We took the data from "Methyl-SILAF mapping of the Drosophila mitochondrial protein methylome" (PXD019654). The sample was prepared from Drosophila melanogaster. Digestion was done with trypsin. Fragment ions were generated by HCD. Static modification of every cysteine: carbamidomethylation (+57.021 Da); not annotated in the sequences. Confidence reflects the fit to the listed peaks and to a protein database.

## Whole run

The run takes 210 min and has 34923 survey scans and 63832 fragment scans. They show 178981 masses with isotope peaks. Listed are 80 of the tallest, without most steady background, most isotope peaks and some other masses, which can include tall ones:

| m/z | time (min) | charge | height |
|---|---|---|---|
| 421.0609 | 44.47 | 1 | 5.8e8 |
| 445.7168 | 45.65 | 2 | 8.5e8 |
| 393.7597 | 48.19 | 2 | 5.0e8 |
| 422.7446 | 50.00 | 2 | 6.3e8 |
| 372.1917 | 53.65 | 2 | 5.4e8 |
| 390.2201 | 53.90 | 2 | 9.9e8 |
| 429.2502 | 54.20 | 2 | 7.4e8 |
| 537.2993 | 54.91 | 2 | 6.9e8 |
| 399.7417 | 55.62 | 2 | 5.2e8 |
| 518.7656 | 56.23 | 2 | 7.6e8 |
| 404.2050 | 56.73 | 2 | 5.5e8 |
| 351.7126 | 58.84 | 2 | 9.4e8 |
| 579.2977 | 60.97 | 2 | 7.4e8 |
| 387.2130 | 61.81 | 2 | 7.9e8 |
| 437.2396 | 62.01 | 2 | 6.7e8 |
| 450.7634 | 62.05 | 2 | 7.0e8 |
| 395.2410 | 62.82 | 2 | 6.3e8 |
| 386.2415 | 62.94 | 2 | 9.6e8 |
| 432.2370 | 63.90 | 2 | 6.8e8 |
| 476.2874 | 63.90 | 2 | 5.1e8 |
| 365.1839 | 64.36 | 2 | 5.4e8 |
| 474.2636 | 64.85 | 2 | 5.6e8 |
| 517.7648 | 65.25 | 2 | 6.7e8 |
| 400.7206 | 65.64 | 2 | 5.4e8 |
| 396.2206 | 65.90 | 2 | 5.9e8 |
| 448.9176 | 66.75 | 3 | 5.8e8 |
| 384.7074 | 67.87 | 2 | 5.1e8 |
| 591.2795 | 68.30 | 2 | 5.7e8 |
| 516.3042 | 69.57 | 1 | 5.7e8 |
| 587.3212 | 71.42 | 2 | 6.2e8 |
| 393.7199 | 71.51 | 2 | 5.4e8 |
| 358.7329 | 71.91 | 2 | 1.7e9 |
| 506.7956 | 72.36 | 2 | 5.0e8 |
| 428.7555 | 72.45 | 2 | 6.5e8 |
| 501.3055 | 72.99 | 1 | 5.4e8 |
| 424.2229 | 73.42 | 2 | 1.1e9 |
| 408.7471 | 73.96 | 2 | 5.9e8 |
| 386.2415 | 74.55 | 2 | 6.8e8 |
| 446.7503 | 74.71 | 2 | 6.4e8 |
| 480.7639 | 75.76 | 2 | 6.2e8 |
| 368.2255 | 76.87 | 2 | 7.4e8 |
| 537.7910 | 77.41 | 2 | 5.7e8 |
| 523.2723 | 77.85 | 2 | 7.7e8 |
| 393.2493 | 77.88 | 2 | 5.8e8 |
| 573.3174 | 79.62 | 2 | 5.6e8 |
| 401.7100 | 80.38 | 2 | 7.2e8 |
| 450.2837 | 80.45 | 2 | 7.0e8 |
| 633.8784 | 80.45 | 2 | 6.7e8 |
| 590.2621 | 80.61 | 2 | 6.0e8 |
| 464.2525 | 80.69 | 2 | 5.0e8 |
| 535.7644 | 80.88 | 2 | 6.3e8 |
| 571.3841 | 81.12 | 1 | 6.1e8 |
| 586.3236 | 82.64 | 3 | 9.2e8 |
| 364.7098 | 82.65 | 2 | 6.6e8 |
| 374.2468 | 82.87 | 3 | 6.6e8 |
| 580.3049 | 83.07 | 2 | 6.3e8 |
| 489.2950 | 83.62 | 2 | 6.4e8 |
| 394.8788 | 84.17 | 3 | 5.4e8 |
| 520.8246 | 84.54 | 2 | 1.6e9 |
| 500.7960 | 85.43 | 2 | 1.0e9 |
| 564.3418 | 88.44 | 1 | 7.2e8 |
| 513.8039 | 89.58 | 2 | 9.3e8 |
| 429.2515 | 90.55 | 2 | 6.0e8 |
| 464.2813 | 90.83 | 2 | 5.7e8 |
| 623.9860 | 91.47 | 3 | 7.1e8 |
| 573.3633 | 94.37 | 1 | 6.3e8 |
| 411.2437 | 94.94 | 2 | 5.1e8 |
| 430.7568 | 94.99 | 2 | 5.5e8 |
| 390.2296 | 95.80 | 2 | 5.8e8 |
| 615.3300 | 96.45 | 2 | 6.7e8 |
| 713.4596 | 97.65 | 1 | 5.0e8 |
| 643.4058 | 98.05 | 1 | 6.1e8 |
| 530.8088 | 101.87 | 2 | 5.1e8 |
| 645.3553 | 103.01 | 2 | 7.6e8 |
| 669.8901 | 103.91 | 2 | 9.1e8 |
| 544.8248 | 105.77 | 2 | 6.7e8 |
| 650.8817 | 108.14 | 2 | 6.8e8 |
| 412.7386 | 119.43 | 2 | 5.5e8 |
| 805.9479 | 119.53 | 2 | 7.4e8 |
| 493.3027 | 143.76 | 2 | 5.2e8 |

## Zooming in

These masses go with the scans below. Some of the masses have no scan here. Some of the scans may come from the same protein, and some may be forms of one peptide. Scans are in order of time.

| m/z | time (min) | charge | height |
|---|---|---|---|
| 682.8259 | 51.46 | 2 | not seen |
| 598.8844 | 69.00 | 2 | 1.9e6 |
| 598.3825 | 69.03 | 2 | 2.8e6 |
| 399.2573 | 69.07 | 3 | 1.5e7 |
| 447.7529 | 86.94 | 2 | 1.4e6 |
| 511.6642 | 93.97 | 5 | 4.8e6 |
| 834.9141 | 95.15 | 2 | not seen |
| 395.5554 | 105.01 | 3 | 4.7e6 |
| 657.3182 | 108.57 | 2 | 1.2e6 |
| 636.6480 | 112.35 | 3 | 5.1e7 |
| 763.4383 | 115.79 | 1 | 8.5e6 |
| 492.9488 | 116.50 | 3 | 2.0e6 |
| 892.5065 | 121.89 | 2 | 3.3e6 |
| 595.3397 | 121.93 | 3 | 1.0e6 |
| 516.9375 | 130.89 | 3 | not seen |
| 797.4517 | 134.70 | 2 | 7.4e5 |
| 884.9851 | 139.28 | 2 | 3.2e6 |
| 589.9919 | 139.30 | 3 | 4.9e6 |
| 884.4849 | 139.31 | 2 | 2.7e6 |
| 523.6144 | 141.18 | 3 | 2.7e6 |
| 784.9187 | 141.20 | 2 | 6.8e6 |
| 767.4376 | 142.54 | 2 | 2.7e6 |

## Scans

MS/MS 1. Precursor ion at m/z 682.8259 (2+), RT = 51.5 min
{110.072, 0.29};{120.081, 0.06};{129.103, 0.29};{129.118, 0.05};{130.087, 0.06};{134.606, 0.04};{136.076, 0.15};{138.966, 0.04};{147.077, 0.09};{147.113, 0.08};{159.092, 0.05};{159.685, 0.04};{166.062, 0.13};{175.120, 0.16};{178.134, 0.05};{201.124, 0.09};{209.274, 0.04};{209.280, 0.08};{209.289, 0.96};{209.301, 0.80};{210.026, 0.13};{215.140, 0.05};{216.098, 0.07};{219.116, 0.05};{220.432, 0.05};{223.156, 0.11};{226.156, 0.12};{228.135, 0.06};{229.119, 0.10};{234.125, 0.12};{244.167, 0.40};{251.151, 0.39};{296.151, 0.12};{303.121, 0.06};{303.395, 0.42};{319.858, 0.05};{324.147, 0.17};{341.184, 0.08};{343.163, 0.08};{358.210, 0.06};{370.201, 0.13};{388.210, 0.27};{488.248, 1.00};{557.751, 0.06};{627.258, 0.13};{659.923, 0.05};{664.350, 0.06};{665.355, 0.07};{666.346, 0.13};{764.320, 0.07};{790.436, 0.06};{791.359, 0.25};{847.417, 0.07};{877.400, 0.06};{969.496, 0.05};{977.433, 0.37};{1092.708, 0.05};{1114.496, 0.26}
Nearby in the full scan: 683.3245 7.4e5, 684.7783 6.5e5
What each peak is: 488.248 [y4] | 251.151 [b2] | 977.433 [y8] | 110.072 [Imm-H] | 388.210 [b3] | 1114.496 [y9] | 791.359 [y7] | 175.120 [y1] | 370.201 [b3-H2O] | 223.156 [a2] | 557.751 [y9++] | 877.400 [b7] | 159.092 [Imm-W]
Candidate: LHHWSTDPSER (confidence 0.99)
From: Large ribosomal subunit protein bL9m (mRpL9, Q9VF89)

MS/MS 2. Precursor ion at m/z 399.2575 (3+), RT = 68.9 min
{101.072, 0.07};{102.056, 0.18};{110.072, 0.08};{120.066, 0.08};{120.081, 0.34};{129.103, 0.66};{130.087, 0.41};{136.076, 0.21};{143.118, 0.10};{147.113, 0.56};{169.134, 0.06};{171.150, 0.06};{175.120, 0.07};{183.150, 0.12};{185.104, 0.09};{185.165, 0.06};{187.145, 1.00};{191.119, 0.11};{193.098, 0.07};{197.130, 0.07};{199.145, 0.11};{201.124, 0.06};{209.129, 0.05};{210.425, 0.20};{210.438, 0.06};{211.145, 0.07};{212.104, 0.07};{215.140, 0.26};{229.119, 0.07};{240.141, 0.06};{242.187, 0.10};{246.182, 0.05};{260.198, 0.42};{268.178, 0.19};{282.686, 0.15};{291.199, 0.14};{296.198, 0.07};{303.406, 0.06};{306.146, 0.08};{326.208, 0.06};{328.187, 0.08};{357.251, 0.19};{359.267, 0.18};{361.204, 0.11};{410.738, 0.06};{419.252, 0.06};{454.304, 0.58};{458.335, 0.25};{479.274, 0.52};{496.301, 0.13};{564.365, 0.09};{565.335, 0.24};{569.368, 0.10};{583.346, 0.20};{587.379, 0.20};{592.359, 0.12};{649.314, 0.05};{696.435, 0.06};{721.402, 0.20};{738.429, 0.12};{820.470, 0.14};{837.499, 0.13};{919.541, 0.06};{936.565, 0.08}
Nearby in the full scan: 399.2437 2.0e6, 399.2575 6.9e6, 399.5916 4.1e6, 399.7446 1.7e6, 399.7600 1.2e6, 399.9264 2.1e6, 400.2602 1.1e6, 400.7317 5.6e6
What each peak is: 129.103 [y1-H2O] | 147.113 [y1] | 479.274 [b4-NH3] | 260.198 [y2] | 130.087 [y1-NH3] | 458.335 [y4] | 721.402 [b6-NH3] | 587.379 [y5] | 268.178 [b2-NH3] | 359.267 [y3] | 102.056 [Imm-E] | 820.470 [b7-NH3] | 837.499 [b7] | 496.301 [b4] | 592.359 [b5-NH3] | 738.429 [b6] | 361.204 [b6-NH3++] | 569.368 [y5-H2O] | 242.187 [y2-H2O] | 328.187 [int. EVV] | 936.565 [b8] | 419.252 [b7++] | 240.141 [b4-NH3++] | 919.541 [b8-NH3] | 410.738 [b7-NH3++]
Candidate: KRPNIEVVLK (confidence 0.99)
From: Large ribosomal subunit protein bL9m (mRpL9, Q9VF89)

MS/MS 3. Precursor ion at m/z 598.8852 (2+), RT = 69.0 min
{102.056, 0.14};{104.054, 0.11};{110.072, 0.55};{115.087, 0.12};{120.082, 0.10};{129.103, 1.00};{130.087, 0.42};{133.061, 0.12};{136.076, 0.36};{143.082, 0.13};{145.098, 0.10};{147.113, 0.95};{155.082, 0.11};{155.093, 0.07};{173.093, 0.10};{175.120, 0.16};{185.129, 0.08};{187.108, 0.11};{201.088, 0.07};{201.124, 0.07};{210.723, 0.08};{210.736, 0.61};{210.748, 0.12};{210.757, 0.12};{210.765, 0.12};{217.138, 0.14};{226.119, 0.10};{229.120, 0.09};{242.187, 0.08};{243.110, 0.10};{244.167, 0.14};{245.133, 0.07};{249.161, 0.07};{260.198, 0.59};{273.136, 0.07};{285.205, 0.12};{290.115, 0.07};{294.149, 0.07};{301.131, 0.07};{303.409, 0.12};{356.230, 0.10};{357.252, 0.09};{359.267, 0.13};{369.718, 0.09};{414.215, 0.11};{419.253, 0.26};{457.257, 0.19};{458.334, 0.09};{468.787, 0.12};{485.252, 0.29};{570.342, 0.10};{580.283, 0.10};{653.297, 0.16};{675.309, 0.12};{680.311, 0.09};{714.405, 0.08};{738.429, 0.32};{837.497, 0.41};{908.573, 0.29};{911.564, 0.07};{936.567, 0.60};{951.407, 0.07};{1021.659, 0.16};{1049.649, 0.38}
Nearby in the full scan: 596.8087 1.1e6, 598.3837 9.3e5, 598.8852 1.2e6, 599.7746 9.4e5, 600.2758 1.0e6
What each peak is: 129.103 [y1-H2O] | 147.113 [y1] | 936.567 [b8] | 260.198 [y2] | 130.087 [y1-NH3] | 837.497 [b7] | 1049.649 [b9] | 738.429 [b6] | 908.573 [a8] | 419.253 [b7++] | 1021.659 [a9] | 102.056 [Imm-E] | 359.267 [y3] | 285.205 [b2] | 468.787 [b8++] | 458.334 [y4] | 369.718 [b6++] | 242.187 [y2-H2O] | 911.564 [y8]
Candidate: KRPNIEVVLK isolated at M+1 (confidence 0.99)
From: Large ribosomal subunit protein bL9m (mRpL9, Q9VF89)

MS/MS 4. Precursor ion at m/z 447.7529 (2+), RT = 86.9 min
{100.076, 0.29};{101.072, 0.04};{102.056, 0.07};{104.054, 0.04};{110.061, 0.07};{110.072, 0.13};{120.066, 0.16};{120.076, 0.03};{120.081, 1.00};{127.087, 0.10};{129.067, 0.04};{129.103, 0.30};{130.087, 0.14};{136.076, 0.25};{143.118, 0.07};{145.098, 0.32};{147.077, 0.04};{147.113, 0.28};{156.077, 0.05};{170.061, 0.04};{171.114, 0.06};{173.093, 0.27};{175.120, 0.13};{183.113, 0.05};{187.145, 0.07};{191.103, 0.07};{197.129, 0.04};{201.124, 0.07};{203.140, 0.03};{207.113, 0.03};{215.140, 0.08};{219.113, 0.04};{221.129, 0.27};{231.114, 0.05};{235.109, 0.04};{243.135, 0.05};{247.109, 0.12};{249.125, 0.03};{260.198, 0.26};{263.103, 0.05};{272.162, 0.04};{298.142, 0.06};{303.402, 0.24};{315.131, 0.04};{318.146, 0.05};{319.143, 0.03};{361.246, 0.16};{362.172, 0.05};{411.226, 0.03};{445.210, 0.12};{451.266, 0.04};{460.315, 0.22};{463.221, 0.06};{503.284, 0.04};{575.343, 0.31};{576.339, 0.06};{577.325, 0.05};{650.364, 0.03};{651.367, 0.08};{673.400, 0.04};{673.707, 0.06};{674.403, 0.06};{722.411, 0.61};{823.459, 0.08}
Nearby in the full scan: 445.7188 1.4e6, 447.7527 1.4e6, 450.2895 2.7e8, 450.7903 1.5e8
What each peak is: 120.081 [Imm-F] | 722.411 [y6] | 145.098 [a2] | 575.343 [y5] | 129.103 [y1-H2O] | 147.113 [y1] | 221.129 [int. TF-CO] | 173.093 [b2] | 260.198 [y2] | 460.315 [y4] | 361.246 [y3] | 130.087 [y1-NH3] | 823.459 [y7] | 215.140 [int. TL] | 187.145 [int. TL-CO] | 201.124 [int. VT] | 463.221 [int. TFDV] | 263.103 [int. FD] | 362.172 [int. FDV] | 231.114 [int. TF-H2O] | 183.113 [int. VT-H2O] | 235.109 [int. FD-CO] | 197.129 [int. TL-H2O] | 249.125 [int. TF]
Candidate: ATFDVTLK (confidence 0.99)
From: Aminopeptidase (Dmel\CG31198, Q8IN25)

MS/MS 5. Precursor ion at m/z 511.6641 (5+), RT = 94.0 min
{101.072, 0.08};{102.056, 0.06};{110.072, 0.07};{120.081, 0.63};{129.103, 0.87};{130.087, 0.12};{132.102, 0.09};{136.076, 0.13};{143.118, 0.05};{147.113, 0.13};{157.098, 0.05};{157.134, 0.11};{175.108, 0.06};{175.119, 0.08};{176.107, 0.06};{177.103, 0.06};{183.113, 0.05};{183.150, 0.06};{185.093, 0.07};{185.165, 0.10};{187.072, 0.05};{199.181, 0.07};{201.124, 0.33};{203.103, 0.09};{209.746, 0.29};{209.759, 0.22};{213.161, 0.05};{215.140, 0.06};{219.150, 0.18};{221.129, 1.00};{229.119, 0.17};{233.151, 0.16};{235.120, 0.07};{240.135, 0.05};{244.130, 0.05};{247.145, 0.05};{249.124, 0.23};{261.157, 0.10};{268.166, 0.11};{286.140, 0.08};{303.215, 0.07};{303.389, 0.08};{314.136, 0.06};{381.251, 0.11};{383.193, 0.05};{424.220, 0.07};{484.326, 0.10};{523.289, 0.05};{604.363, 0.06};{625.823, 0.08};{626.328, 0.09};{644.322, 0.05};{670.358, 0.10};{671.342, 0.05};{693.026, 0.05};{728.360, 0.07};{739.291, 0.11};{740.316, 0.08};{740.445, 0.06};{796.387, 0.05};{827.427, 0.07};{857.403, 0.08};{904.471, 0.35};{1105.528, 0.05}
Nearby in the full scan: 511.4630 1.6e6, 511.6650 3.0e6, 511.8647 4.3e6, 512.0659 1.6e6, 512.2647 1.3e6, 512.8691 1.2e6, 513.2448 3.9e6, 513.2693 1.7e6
What each peak is: 221.129 [a2] | 129.103 [y1-H2O] | 120.081 [Imm-F] | 904.471 [y7] | 249.124 [b2] | 136.076 [Imm-Y] | 147.113 [y1] | 130.087 [y1-NH3] | 261.157 [y2] | 670.358 [y5] | 626.328 [y10++ 13C] | 625.823 [y10++] | 286.140 [int. VEG] | 110.072 [Imm-H] | 424.220 [y3] | 102.056 [Imm-E] | 693.026 [y19+++] | 644.322 [int. PHFVY] | 244.130 [y2-NH3] | 523.289 [y4] | 1105.528 [b11]
Candidate: TFVEGVGDKGDVVSMKPHFVYNK isolated at M+1 (confidence 0.90)
From: Large ribosomal subunit protein bL9m (mRpL9, Q9VF89)

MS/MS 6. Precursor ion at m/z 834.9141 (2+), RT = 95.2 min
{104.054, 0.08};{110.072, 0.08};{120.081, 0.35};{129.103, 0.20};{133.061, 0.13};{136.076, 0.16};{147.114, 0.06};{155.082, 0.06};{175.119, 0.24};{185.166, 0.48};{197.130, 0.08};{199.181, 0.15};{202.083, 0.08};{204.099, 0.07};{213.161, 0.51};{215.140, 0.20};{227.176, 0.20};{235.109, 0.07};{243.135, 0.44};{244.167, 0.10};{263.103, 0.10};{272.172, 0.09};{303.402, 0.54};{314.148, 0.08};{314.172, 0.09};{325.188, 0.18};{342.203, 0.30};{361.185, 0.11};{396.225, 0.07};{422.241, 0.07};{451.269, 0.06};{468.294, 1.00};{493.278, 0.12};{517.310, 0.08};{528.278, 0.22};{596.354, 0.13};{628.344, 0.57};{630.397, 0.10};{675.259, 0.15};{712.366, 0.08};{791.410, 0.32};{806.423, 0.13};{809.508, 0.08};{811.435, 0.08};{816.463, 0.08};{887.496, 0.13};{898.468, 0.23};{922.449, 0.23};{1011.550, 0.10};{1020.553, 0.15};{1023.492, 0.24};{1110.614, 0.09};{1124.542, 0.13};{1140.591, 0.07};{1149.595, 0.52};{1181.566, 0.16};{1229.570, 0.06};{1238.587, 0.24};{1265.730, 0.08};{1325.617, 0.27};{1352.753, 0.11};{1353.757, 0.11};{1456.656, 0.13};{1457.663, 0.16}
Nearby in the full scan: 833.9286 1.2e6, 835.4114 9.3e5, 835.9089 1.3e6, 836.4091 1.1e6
What each peak is: 628.344 [y6] | 213.161 [b2] | 185.166 [a2] | 791.410 [y7] | 1325.617 [y13] | 1238.587 [y12] | 175.119 [y1] | 1023.492 [y9] | 922.449 [y8] | 1181.566 [y11] | 1457.663 [y14 13C] | 136.076 [Imm-Y] | 1124.542 [y10] | 1456.656 [y14] | 361.185 [y3] | 104.054 [Imm-M] | 202.083 [int. SGG]
Candidate: IVMSGGTTMYPGIADR (confidence 0.99)
From: Actin-87E (Act87E, P10981) (or a close relative)

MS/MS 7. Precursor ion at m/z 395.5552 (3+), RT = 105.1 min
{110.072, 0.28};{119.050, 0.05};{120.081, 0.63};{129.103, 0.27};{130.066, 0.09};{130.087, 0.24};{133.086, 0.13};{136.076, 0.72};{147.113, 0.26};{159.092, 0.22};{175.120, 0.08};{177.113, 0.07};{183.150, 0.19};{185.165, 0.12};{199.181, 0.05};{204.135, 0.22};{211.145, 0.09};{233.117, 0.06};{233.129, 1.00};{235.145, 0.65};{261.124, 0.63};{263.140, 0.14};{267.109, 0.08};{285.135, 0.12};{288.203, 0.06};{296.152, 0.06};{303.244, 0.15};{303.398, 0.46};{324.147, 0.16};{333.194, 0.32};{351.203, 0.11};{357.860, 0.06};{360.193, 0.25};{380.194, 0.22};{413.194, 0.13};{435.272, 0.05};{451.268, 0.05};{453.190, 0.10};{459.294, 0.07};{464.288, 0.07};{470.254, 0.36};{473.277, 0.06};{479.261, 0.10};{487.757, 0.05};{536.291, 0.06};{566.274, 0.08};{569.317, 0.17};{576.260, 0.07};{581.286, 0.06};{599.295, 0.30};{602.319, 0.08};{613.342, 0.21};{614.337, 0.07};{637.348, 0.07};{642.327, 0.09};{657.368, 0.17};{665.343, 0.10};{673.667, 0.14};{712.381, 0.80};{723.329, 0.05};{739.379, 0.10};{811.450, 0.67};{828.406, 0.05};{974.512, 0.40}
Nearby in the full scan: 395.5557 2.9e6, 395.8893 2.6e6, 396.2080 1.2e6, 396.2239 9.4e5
What each peak is: 712.381 [y5] | 136.076 [Imm-Y] | 811.450 [y6] | 974.512 [y7] | 470.254 [y3] | 333.194 [y2] | 599.295 [y4] | 110.072 [Imm-H] | 129.103 [y1-H2O] | 147.113 [y1] | 360.193 [int. PYV] | 130.087 [y1-NH3] | 380.194 [int. LEH] | 159.092 [Imm-W] | 183.150 [a2] | 479.261 [int. VLEH] | 453.190 [int. EHW] | 739.379 [int. PYVLEH] | 211.145 [b2] | 602.319 [int. PYVLE] | 566.274 [int. LEHW] | 357.860 [y8+++] | 536.291 [y8++] | 581.286 [y4-H2O] | 473.277 [b4] | 487.757 [y7++]
Candidate: LPYVLEHWK (confidence 0.99)
From: Large ribosomal subunit protein bL9m (mRpL9, Q9VF89)

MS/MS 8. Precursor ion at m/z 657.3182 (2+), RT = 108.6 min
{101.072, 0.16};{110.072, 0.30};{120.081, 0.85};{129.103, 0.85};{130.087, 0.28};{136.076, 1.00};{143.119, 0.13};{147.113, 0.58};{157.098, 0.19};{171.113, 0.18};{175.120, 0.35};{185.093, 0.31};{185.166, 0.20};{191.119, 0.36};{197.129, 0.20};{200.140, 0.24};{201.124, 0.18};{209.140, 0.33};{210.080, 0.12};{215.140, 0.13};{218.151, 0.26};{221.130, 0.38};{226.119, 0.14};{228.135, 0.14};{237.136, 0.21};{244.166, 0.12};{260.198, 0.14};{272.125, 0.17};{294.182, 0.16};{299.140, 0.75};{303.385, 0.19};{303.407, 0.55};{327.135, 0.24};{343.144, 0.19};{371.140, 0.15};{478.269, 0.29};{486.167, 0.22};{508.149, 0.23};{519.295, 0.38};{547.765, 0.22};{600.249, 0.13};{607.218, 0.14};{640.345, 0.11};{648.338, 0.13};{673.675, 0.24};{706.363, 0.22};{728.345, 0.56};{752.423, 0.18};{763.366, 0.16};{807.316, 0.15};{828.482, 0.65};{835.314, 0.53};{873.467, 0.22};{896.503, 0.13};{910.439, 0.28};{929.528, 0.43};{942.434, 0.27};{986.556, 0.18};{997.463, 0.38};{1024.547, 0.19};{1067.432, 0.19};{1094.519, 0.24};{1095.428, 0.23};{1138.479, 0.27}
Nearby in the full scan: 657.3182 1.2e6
What each peak is: 120.081 [Imm-F] | 129.103 [y1-H2O] | 147.113 [y1] | 997.463 [y8] | 519.295 [y4] | 191.119 [a2] | 130.087 [y1-NH3] | 910.439 [y7] | 1094.519 [y9] | 547.765 [y9++] | 294.182 [y2] | 101.072 [Imm-Q] | 763.366 [y6] | 648.338 [y5]
Candidate: AFPSFDEPQFK isolated at M+1 (confidence 0.99)
From: Aminopeptidase (Dmel\CG31198, Q8IN25)

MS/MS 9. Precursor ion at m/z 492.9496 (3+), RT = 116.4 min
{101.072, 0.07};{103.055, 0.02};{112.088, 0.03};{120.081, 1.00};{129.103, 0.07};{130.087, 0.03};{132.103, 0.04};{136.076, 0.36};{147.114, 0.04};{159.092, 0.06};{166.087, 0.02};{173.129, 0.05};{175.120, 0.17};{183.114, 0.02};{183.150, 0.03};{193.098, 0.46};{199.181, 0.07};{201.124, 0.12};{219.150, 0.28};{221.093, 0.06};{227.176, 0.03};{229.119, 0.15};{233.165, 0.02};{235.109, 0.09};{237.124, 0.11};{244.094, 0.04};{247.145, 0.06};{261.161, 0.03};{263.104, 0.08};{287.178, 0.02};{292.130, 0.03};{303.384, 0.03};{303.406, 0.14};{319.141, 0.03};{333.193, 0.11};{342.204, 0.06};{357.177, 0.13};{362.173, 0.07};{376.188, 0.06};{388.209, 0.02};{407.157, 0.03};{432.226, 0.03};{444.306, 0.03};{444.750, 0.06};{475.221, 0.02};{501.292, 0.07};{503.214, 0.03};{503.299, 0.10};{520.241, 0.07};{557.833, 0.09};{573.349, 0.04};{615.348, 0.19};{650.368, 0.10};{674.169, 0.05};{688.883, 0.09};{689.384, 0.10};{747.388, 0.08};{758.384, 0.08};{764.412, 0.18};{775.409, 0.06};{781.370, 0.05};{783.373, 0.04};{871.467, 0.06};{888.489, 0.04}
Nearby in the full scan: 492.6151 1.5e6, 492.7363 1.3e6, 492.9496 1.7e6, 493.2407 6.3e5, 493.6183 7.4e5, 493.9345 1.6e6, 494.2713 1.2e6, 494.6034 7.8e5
What each peak is: 120.081 [Imm-F] | 219.150 [a2] | 615.348 [y10++] | 175.120 [y1] | 229.119 [int. DL] | 201.124 [int. IS] | 689.384 [y11++ 13C] | 235.109 [int. FD-CO] | 688.883 [y11++] | 557.833 [y9++] | 263.104 [int. FD] | 758.384 [y6-NH3] | 199.181 [int. LI-CO] | 362.173 [b3] | 501.292 [y8++] | 775.409 [y6] | 871.467 [y7-NH3] | 247.145 [b2] | 342.204 [int. DLI] | 444.750 [y7++] | 376.188 [int. FDL] | 173.129 [int. IS-CO] | 888.489 [y7] | 573.349 [y4] | 227.176 [int. LI] | 444.306 [y3] | 112.088 [Imm-R-NH3] | 183.114 [int. IS-H2O] | 287.178 [y4++] | 388.209 [y6++]
Candidate: VFDLIISDEIRR isolated at M+1 (confidence 0.99)
From: Aminopeptidase (Dmel\CG31198, Q8IN25)

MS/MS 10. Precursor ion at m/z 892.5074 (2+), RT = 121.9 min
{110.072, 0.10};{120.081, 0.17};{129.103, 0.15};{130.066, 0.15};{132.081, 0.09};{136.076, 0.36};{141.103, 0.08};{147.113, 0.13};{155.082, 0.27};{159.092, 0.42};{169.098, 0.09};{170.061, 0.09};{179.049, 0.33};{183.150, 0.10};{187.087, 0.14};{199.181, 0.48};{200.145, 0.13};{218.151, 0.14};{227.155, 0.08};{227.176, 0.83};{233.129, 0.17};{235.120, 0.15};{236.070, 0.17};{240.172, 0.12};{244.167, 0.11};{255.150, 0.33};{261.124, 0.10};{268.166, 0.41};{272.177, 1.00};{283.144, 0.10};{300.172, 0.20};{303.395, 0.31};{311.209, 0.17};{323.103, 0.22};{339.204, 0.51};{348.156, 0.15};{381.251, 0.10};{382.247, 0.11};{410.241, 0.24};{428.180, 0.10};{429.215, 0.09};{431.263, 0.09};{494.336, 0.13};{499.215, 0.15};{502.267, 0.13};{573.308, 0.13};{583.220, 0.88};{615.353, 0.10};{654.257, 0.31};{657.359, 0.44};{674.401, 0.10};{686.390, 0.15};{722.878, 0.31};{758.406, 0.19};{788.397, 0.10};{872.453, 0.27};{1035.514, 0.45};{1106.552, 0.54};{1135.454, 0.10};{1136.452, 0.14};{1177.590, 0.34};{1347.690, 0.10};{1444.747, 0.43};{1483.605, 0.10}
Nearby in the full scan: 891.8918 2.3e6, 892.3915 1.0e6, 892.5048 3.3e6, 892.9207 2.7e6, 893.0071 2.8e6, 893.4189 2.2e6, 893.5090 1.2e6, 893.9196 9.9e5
What each peak is: 227.176 [b2] | 1106.552 [y10] | 339.204 [int. PGLA] | 199.181 [a2] | 1035.514 [y9] | 657.359 [y6] | 1444.747 [y14] | 268.166 [int. LPG] | 136.076 [Imm-Y] | 1177.590 [y11] | 722.878 [y14++] | 872.453 [y8] | 410.241 [int. PGLAA] | 758.406 [y7] | 129.103 [y1-H2O] | 218.151 [y2] | 147.113 [y1] | 573.308 [int. PGLAAY] | 494.336 [b5] | 1347.690 [y13] | 381.251 [int. LLPG] | 431.263 [y4]
Candidate: LLLPGLAAYNTPENVAK (confidence 0.99)
From: Large ribosomal subunit protein bL9m (mRpL9, Q9VF89)

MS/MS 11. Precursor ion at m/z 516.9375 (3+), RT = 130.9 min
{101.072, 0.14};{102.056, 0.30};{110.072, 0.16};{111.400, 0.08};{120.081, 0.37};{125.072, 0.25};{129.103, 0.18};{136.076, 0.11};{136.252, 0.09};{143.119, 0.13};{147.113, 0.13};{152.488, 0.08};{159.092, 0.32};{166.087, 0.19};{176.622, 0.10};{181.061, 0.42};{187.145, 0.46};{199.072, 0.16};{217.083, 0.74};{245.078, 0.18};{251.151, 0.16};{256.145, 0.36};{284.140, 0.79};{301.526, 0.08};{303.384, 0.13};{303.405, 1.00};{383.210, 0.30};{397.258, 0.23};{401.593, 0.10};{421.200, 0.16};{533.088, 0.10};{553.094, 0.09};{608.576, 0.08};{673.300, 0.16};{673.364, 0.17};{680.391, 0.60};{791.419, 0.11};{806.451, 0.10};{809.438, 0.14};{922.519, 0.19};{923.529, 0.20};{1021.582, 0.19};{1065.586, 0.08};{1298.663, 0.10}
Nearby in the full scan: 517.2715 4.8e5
What each peak is: 217.083 [a2] | 680.391 [y5] | 159.092 [Imm-W] | 383.210 [int. PWV] | 102.056 [Imm-E] | 397.258 [y3] | 923.529 [y7 13C] | 1021.582 [y8] | 922.519 [y7] | 129.103 [y1-H2O] | 245.078 [b2] | 110.072 [Imm-H] | 421.200 [int. PWH] | 809.438 [y6] | 147.113 [y1] | 791.419 [y6-H2O]
Candidate: DEPWVLEPWHIK (confidence 0.99)
From: Large ribosomal subunit protein bL9m (mRpL9, Q9VF89)

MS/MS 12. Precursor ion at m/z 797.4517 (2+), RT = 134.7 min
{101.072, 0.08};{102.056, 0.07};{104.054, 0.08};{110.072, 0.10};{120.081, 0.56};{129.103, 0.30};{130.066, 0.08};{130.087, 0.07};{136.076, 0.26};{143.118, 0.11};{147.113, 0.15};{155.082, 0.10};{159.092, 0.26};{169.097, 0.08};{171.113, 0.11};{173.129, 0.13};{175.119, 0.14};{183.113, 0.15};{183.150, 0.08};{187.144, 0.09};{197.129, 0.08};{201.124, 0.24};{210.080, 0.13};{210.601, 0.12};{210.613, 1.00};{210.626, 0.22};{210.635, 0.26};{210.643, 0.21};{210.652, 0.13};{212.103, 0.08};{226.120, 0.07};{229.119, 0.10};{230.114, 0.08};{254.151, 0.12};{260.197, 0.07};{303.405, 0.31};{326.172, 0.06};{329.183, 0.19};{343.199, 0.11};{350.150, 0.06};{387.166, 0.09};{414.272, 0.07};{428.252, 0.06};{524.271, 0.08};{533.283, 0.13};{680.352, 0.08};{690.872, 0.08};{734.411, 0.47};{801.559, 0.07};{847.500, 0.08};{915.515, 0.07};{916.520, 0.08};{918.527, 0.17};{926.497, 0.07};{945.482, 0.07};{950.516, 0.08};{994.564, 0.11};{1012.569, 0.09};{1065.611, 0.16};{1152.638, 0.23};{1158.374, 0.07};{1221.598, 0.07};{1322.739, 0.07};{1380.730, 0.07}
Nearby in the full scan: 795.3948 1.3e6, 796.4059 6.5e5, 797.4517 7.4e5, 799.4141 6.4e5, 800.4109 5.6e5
What each peak is: 120.081 [Imm-F] | 734.411 [y6] | 129.103 [y1-H2O] | 136.076 [Imm-Y] | 201.124 [b2] | 1152.638 [y10] | 329.183 [b4] | 918.527 [y8] | 1065.611 [y9] | 147.113 [y1] | 183.113 [b2-H2O] | 173.129 [a2] | 254.151 [b3-H2O] | 343.199 [int. TAGI] | 230.114 [int. TAG] | 847.500 [y7] | 212.103 [int. TAG-H2O] | 524.271 [y4] | 1322.739 [y12] | 130.087 [y1-NH3] | 326.172 [int. PID]
Candidate: VTAGISFAIPIDYVK (confidence 0.99)
From: Serine protease HTRA2, mitochondrial (HtrA2, Q9VFJ3)

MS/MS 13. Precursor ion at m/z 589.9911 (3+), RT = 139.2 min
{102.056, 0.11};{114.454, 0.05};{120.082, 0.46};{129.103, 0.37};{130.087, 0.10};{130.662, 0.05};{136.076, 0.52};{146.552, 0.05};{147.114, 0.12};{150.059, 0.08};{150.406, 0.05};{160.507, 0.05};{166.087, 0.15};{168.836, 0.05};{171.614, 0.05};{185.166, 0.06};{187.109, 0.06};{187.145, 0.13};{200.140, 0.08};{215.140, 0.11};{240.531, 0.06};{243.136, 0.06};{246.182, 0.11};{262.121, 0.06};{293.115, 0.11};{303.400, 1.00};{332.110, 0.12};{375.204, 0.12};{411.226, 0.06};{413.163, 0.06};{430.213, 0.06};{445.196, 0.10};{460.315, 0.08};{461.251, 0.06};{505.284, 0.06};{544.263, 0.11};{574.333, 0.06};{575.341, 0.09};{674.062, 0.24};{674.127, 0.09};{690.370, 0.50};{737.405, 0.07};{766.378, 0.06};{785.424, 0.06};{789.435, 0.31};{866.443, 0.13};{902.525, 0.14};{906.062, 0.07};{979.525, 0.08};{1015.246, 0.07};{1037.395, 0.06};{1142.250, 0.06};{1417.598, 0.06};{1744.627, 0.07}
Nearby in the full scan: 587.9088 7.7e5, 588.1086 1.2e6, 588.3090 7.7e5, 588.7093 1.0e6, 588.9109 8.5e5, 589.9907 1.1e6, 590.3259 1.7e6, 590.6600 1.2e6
What each peak is: 136.076 [Imm-Y] | 690.370 [y6] | 120.082 [Imm-F] | 129.103 [y1-H2O] | 789.435 [y7] | 902.525 [y8] | 866.443 [b7] | 187.145 [int. TL-CO] | 147.114 [y1] | 375.204 [int. NFI] | 332.110 [int. DDT] | 102.056 [Imm-E] | 293.115 [int. YE] | 246.182 [y2] | 215.140 [int. TL] | 130.087 [y1-NH3] | 445.196 [int. DDTL] | 575.341 [y5] | 979.525 [b8] | 460.315 [y4] | 200.140 [b2] | 737.405 [b6] | 574.333 [b5] | 461.251 [b4] | 262.121 [int. NF] | 243.136 [int. EL]
Candidate: AKNFIYELVDDTLVK (confidence 0.99)
From: Large ribosomal subunit protein bL9m (mRpL9, Q9VF89)

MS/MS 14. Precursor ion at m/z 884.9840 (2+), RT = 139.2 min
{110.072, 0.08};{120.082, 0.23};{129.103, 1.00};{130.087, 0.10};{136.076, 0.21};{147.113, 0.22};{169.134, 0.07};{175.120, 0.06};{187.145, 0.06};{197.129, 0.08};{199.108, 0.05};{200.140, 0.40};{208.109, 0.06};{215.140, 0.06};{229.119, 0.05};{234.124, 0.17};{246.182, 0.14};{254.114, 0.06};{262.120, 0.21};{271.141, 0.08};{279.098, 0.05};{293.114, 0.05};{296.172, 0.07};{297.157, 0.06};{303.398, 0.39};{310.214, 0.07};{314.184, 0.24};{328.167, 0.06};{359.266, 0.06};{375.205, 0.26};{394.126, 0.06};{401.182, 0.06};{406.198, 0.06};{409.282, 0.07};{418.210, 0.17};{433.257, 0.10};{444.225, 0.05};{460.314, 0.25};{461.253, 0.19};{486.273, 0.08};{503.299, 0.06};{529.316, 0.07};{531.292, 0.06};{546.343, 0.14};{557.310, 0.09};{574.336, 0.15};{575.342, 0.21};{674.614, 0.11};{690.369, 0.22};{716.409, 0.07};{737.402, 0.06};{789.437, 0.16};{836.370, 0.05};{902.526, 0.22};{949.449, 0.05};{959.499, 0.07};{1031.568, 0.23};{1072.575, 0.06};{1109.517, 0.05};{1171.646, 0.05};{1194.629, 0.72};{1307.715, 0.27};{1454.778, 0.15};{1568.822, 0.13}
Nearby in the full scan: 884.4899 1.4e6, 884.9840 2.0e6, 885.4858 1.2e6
What each peak is: 129.103 [y1-H2O] | 1194.629 [y10] | 200.140 [b2] | 1307.715 [y11] | 375.205 [int. NFI] | 460.314 [y4] | 314.184 [b3] | 120.082 [Imm-F] | 1031.568 [y9] | 902.526 [y8] | 147.113 [y1] | 690.369 [y6] | 262.120 [int. NF] | 136.076 [Imm-Y] | 575.342 [y5] | 461.253 [b4] | 234.124 [int. NF-CO] | 789.437 [y7] | 1454.778 [y12] | 574.336 [b5] | 246.182 [y2] | 546.343 [a5] | 1568.822 [y13] | 130.087 [y1-NH3] | 433.257 [a4] | 557.310 [b5-NH3] | 197.129 [int. TL-H2O] | 296.172 [b3-H2O] | 215.140 [int. TL] | 359.266 [y3] | 187.145 [int. TL-CO] | 297.157 [b3-NH3] | 531.292 [b9-NH3++] | 737.402 [b6] | 503.299 [int. KNFI] | 406.198 [int. IYE] | 444.225 [b4-NH3] | 293.114 [int. YE]
Candidate: AKNFIYELVDDTLVK isolated at M+1 (confidence 0.99)
From: Large ribosomal subunit protein bL9m (mRpL9, Q9VF89)

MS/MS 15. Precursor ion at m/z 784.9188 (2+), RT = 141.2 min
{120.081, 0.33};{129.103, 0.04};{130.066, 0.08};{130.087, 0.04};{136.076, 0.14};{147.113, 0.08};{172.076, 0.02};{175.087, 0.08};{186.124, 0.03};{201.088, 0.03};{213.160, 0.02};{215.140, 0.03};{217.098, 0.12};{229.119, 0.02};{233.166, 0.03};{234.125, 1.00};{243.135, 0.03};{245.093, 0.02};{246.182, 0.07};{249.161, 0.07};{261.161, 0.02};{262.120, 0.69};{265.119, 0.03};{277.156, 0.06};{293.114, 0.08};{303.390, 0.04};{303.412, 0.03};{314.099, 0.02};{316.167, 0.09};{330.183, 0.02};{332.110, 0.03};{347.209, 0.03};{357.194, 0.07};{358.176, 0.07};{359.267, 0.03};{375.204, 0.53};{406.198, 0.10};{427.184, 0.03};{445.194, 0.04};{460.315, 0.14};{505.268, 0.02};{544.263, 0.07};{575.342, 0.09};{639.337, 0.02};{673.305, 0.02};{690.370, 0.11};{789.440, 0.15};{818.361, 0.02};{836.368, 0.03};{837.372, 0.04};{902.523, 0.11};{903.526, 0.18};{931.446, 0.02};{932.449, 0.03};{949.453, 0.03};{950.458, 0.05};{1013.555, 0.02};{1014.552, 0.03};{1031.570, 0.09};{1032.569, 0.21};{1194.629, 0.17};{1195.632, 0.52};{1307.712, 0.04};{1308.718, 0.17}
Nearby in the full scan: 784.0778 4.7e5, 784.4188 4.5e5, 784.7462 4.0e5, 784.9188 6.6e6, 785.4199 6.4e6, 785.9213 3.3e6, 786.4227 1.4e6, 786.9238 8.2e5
Compared with scan 13, the neutral mass is about 199.13 Da lighter. Shared peaks include scan 13's y1, y2, y4, y5, y6, y7 and y8. Moved by the same mass: scan 13's b4 to 262.120 (b2 here), b5 to 375.204 (b3 here).
What each peak is: 234.125 [a2] | 262.120 [b2] | 375.204 [b3] | 120.081 [Imm-F] | 1194.629 [y10] | 789.440 [y7] | 136.076 [Imm-Y] | 460.315 [y4] | 690.370 [y6] | 902.523 [y8] | 406.198 [int. IYE] | 575.342 [y5] | 1031.570 [y9] | 293.114 [int. YE] | 147.113 [y1] | 357.194 [b3-H2O] | 358.176 [b3-NH3] | 249.161 [int. IY-CO] | 246.182 [y2] | 277.156 [int. IY] | 445.194 [int. DDTL] | 1307.712 [y11] | 130.087 [y1-NH3] | 129.103 [y1-H2O] | 215.140 [int. TL] | 332.110 [int. DDT] | 233.166 [int. FI-CO] | 265.119 [int. YE-CO] | 359.267 [y3] | 243.135 [int. EL] | 347.209 [a3] | 261.161 [int. FI] | 1013.555 [y9-H2O] | 314.099 [int. DDT-H2O] | 213.160 [int. LV] | 505.268 [int. YELV] | 245.093 [b2-NH3]
Candidate: NFIYELVDDTLVK (confidence 0.99)
From: Large ribosomal subunit protein bL9m (mRpL9, Q9VF89)

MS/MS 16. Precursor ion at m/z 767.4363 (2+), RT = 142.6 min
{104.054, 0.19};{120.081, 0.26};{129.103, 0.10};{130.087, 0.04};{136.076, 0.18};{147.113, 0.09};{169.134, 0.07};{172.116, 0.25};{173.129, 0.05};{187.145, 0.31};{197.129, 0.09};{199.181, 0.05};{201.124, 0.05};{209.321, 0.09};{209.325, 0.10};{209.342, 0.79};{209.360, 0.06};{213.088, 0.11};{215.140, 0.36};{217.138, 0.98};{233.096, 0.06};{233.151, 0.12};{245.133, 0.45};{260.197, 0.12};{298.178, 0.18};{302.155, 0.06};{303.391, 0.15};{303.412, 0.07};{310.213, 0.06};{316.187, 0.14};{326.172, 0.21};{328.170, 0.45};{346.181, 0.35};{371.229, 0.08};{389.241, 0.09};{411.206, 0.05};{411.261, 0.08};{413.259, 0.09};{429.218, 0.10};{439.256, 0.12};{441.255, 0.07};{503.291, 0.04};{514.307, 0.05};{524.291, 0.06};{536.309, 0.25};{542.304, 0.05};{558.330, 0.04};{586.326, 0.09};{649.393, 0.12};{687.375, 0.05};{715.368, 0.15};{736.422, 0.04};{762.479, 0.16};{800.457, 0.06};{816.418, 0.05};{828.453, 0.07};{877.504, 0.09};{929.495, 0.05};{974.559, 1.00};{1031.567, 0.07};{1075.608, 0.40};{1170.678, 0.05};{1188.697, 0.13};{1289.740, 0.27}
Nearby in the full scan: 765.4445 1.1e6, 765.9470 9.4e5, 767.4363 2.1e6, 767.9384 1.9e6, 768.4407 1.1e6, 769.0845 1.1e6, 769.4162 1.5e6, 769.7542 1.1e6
What each peak is: 974.559 [y8] | 217.138 [a2] | 245.133 [b2] | 328.170 [b3-H2O] | 1075.608 [y9] | 215.140 [int. LT] | 346.181 [b3] | 187.145 [int. LT-CO] | 1289.740 [y11] | 120.081 [Imm-F] | 536.309 [y4] | 326.172 [int. PDI] | 104.054 [Imm-M] | 298.178 [int. TLT-H2O] | 762.479 [y6] | 715.368 [int. PDILFE] | 316.187 [int. TLT] | 1188.697 [y10] | 260.197 [y2] | 649.393 [y5] | 439.256 [y7++] | 213.088 [int. PD] | 129.103 [y1-H2O] | 389.241 [y3] | 197.129 [int. LT-H2O] | 147.113 [y1] | 877.504 [y7] | 586.326 [int. PDILF] | 371.229 [y3-H2O] | 441.255 [b4-H2O] | 542.304 [b5-H2O] | 1170.678 [y10-H2O] | 503.291 [int. ILFE] | 130.087 [y1-NH3]
Candidate: MLTLTPDILFELK (confidence 0.99)
From: Serine protease HTRA2, mitochondrial (HtrA2, Q9VFJ3)

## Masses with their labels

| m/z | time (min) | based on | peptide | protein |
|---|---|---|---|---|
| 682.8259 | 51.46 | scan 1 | LHHWSTDPSER | mRpL9 |
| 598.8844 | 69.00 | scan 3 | KRPNIEVVLK isolated at M+1 | mRpL9 |
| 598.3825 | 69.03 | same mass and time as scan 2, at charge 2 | KRPNIEVVLK | mRpL9 |
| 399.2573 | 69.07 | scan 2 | KRPNIEVVLK | mRpL9 |
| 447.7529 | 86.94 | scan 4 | ATFDVTLK | Aminopeptidase (Q8IN25) |
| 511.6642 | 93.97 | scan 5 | TFVEGVGDKGDVVSMKPHFVYNK isolated at M+1 | mRpL9 |
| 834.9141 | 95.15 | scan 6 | IVMSGGTTMYPGIADR | Act87E (or a close relative) |
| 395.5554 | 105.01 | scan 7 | LPYVLEHWK | mRpL9 |
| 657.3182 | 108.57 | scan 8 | AFPSFDEPQFK isolated at M+1 | Aminopeptidase (Q8IN25) |
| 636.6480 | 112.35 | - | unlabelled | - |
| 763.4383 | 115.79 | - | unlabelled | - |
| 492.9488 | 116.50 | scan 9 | VFDLIISDEIRR isolated at M+1 | Aminopeptidase (Q8IN25) |
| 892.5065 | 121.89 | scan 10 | LLLPGLAAYNTPENVAK | mRpL9 |
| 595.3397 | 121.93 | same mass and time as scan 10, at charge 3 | LLLPGLAAYNTPENVAK | mRpL9 |
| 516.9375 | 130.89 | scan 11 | DEPWVLEPWHIK | mRpL9 |
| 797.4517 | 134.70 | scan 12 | VTAGISFAIPIDYVK | HtrA2 |
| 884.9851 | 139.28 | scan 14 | AKNFIYELVDDTLVK isolated at M+1 | mRpL9 |
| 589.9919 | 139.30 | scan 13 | AKNFIYELVDDTLVK | mRpL9 |
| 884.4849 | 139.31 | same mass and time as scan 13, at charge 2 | AKNFIYELVDDTLVK | mRpL9 |
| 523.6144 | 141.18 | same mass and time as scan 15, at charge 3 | NFIYELVDDTLVK | mRpL9 |
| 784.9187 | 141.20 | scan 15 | NFIYELVDDTLVK | mRpL9 |
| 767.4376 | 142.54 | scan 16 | MLTLTPDILFELK | HtrA2 |

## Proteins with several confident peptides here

- Scans 1, 2, 3, 5, 7, 10, 11, 13, 14 and 15: 8 peptides of Large ribosomal subunit protein bL9m (mRpL9, Q9VF89). These scans cover residues 49-113, 150-161 and 213-232 of its 248 residues.
- Scans 4, 8 and 9: 3 peptides of Aminopeptidase (Dmel\CG31198, Q8IN25). These scans cover residues 190-208 and 795-806 of its 940 residues.
- Scans 12 and 16: 2 peptides of Serine protease HTRA2, mitochondrial (HtrA2, Q9VFJ3). These scans cover residues 285-299 and 329-341 of its 422 residues.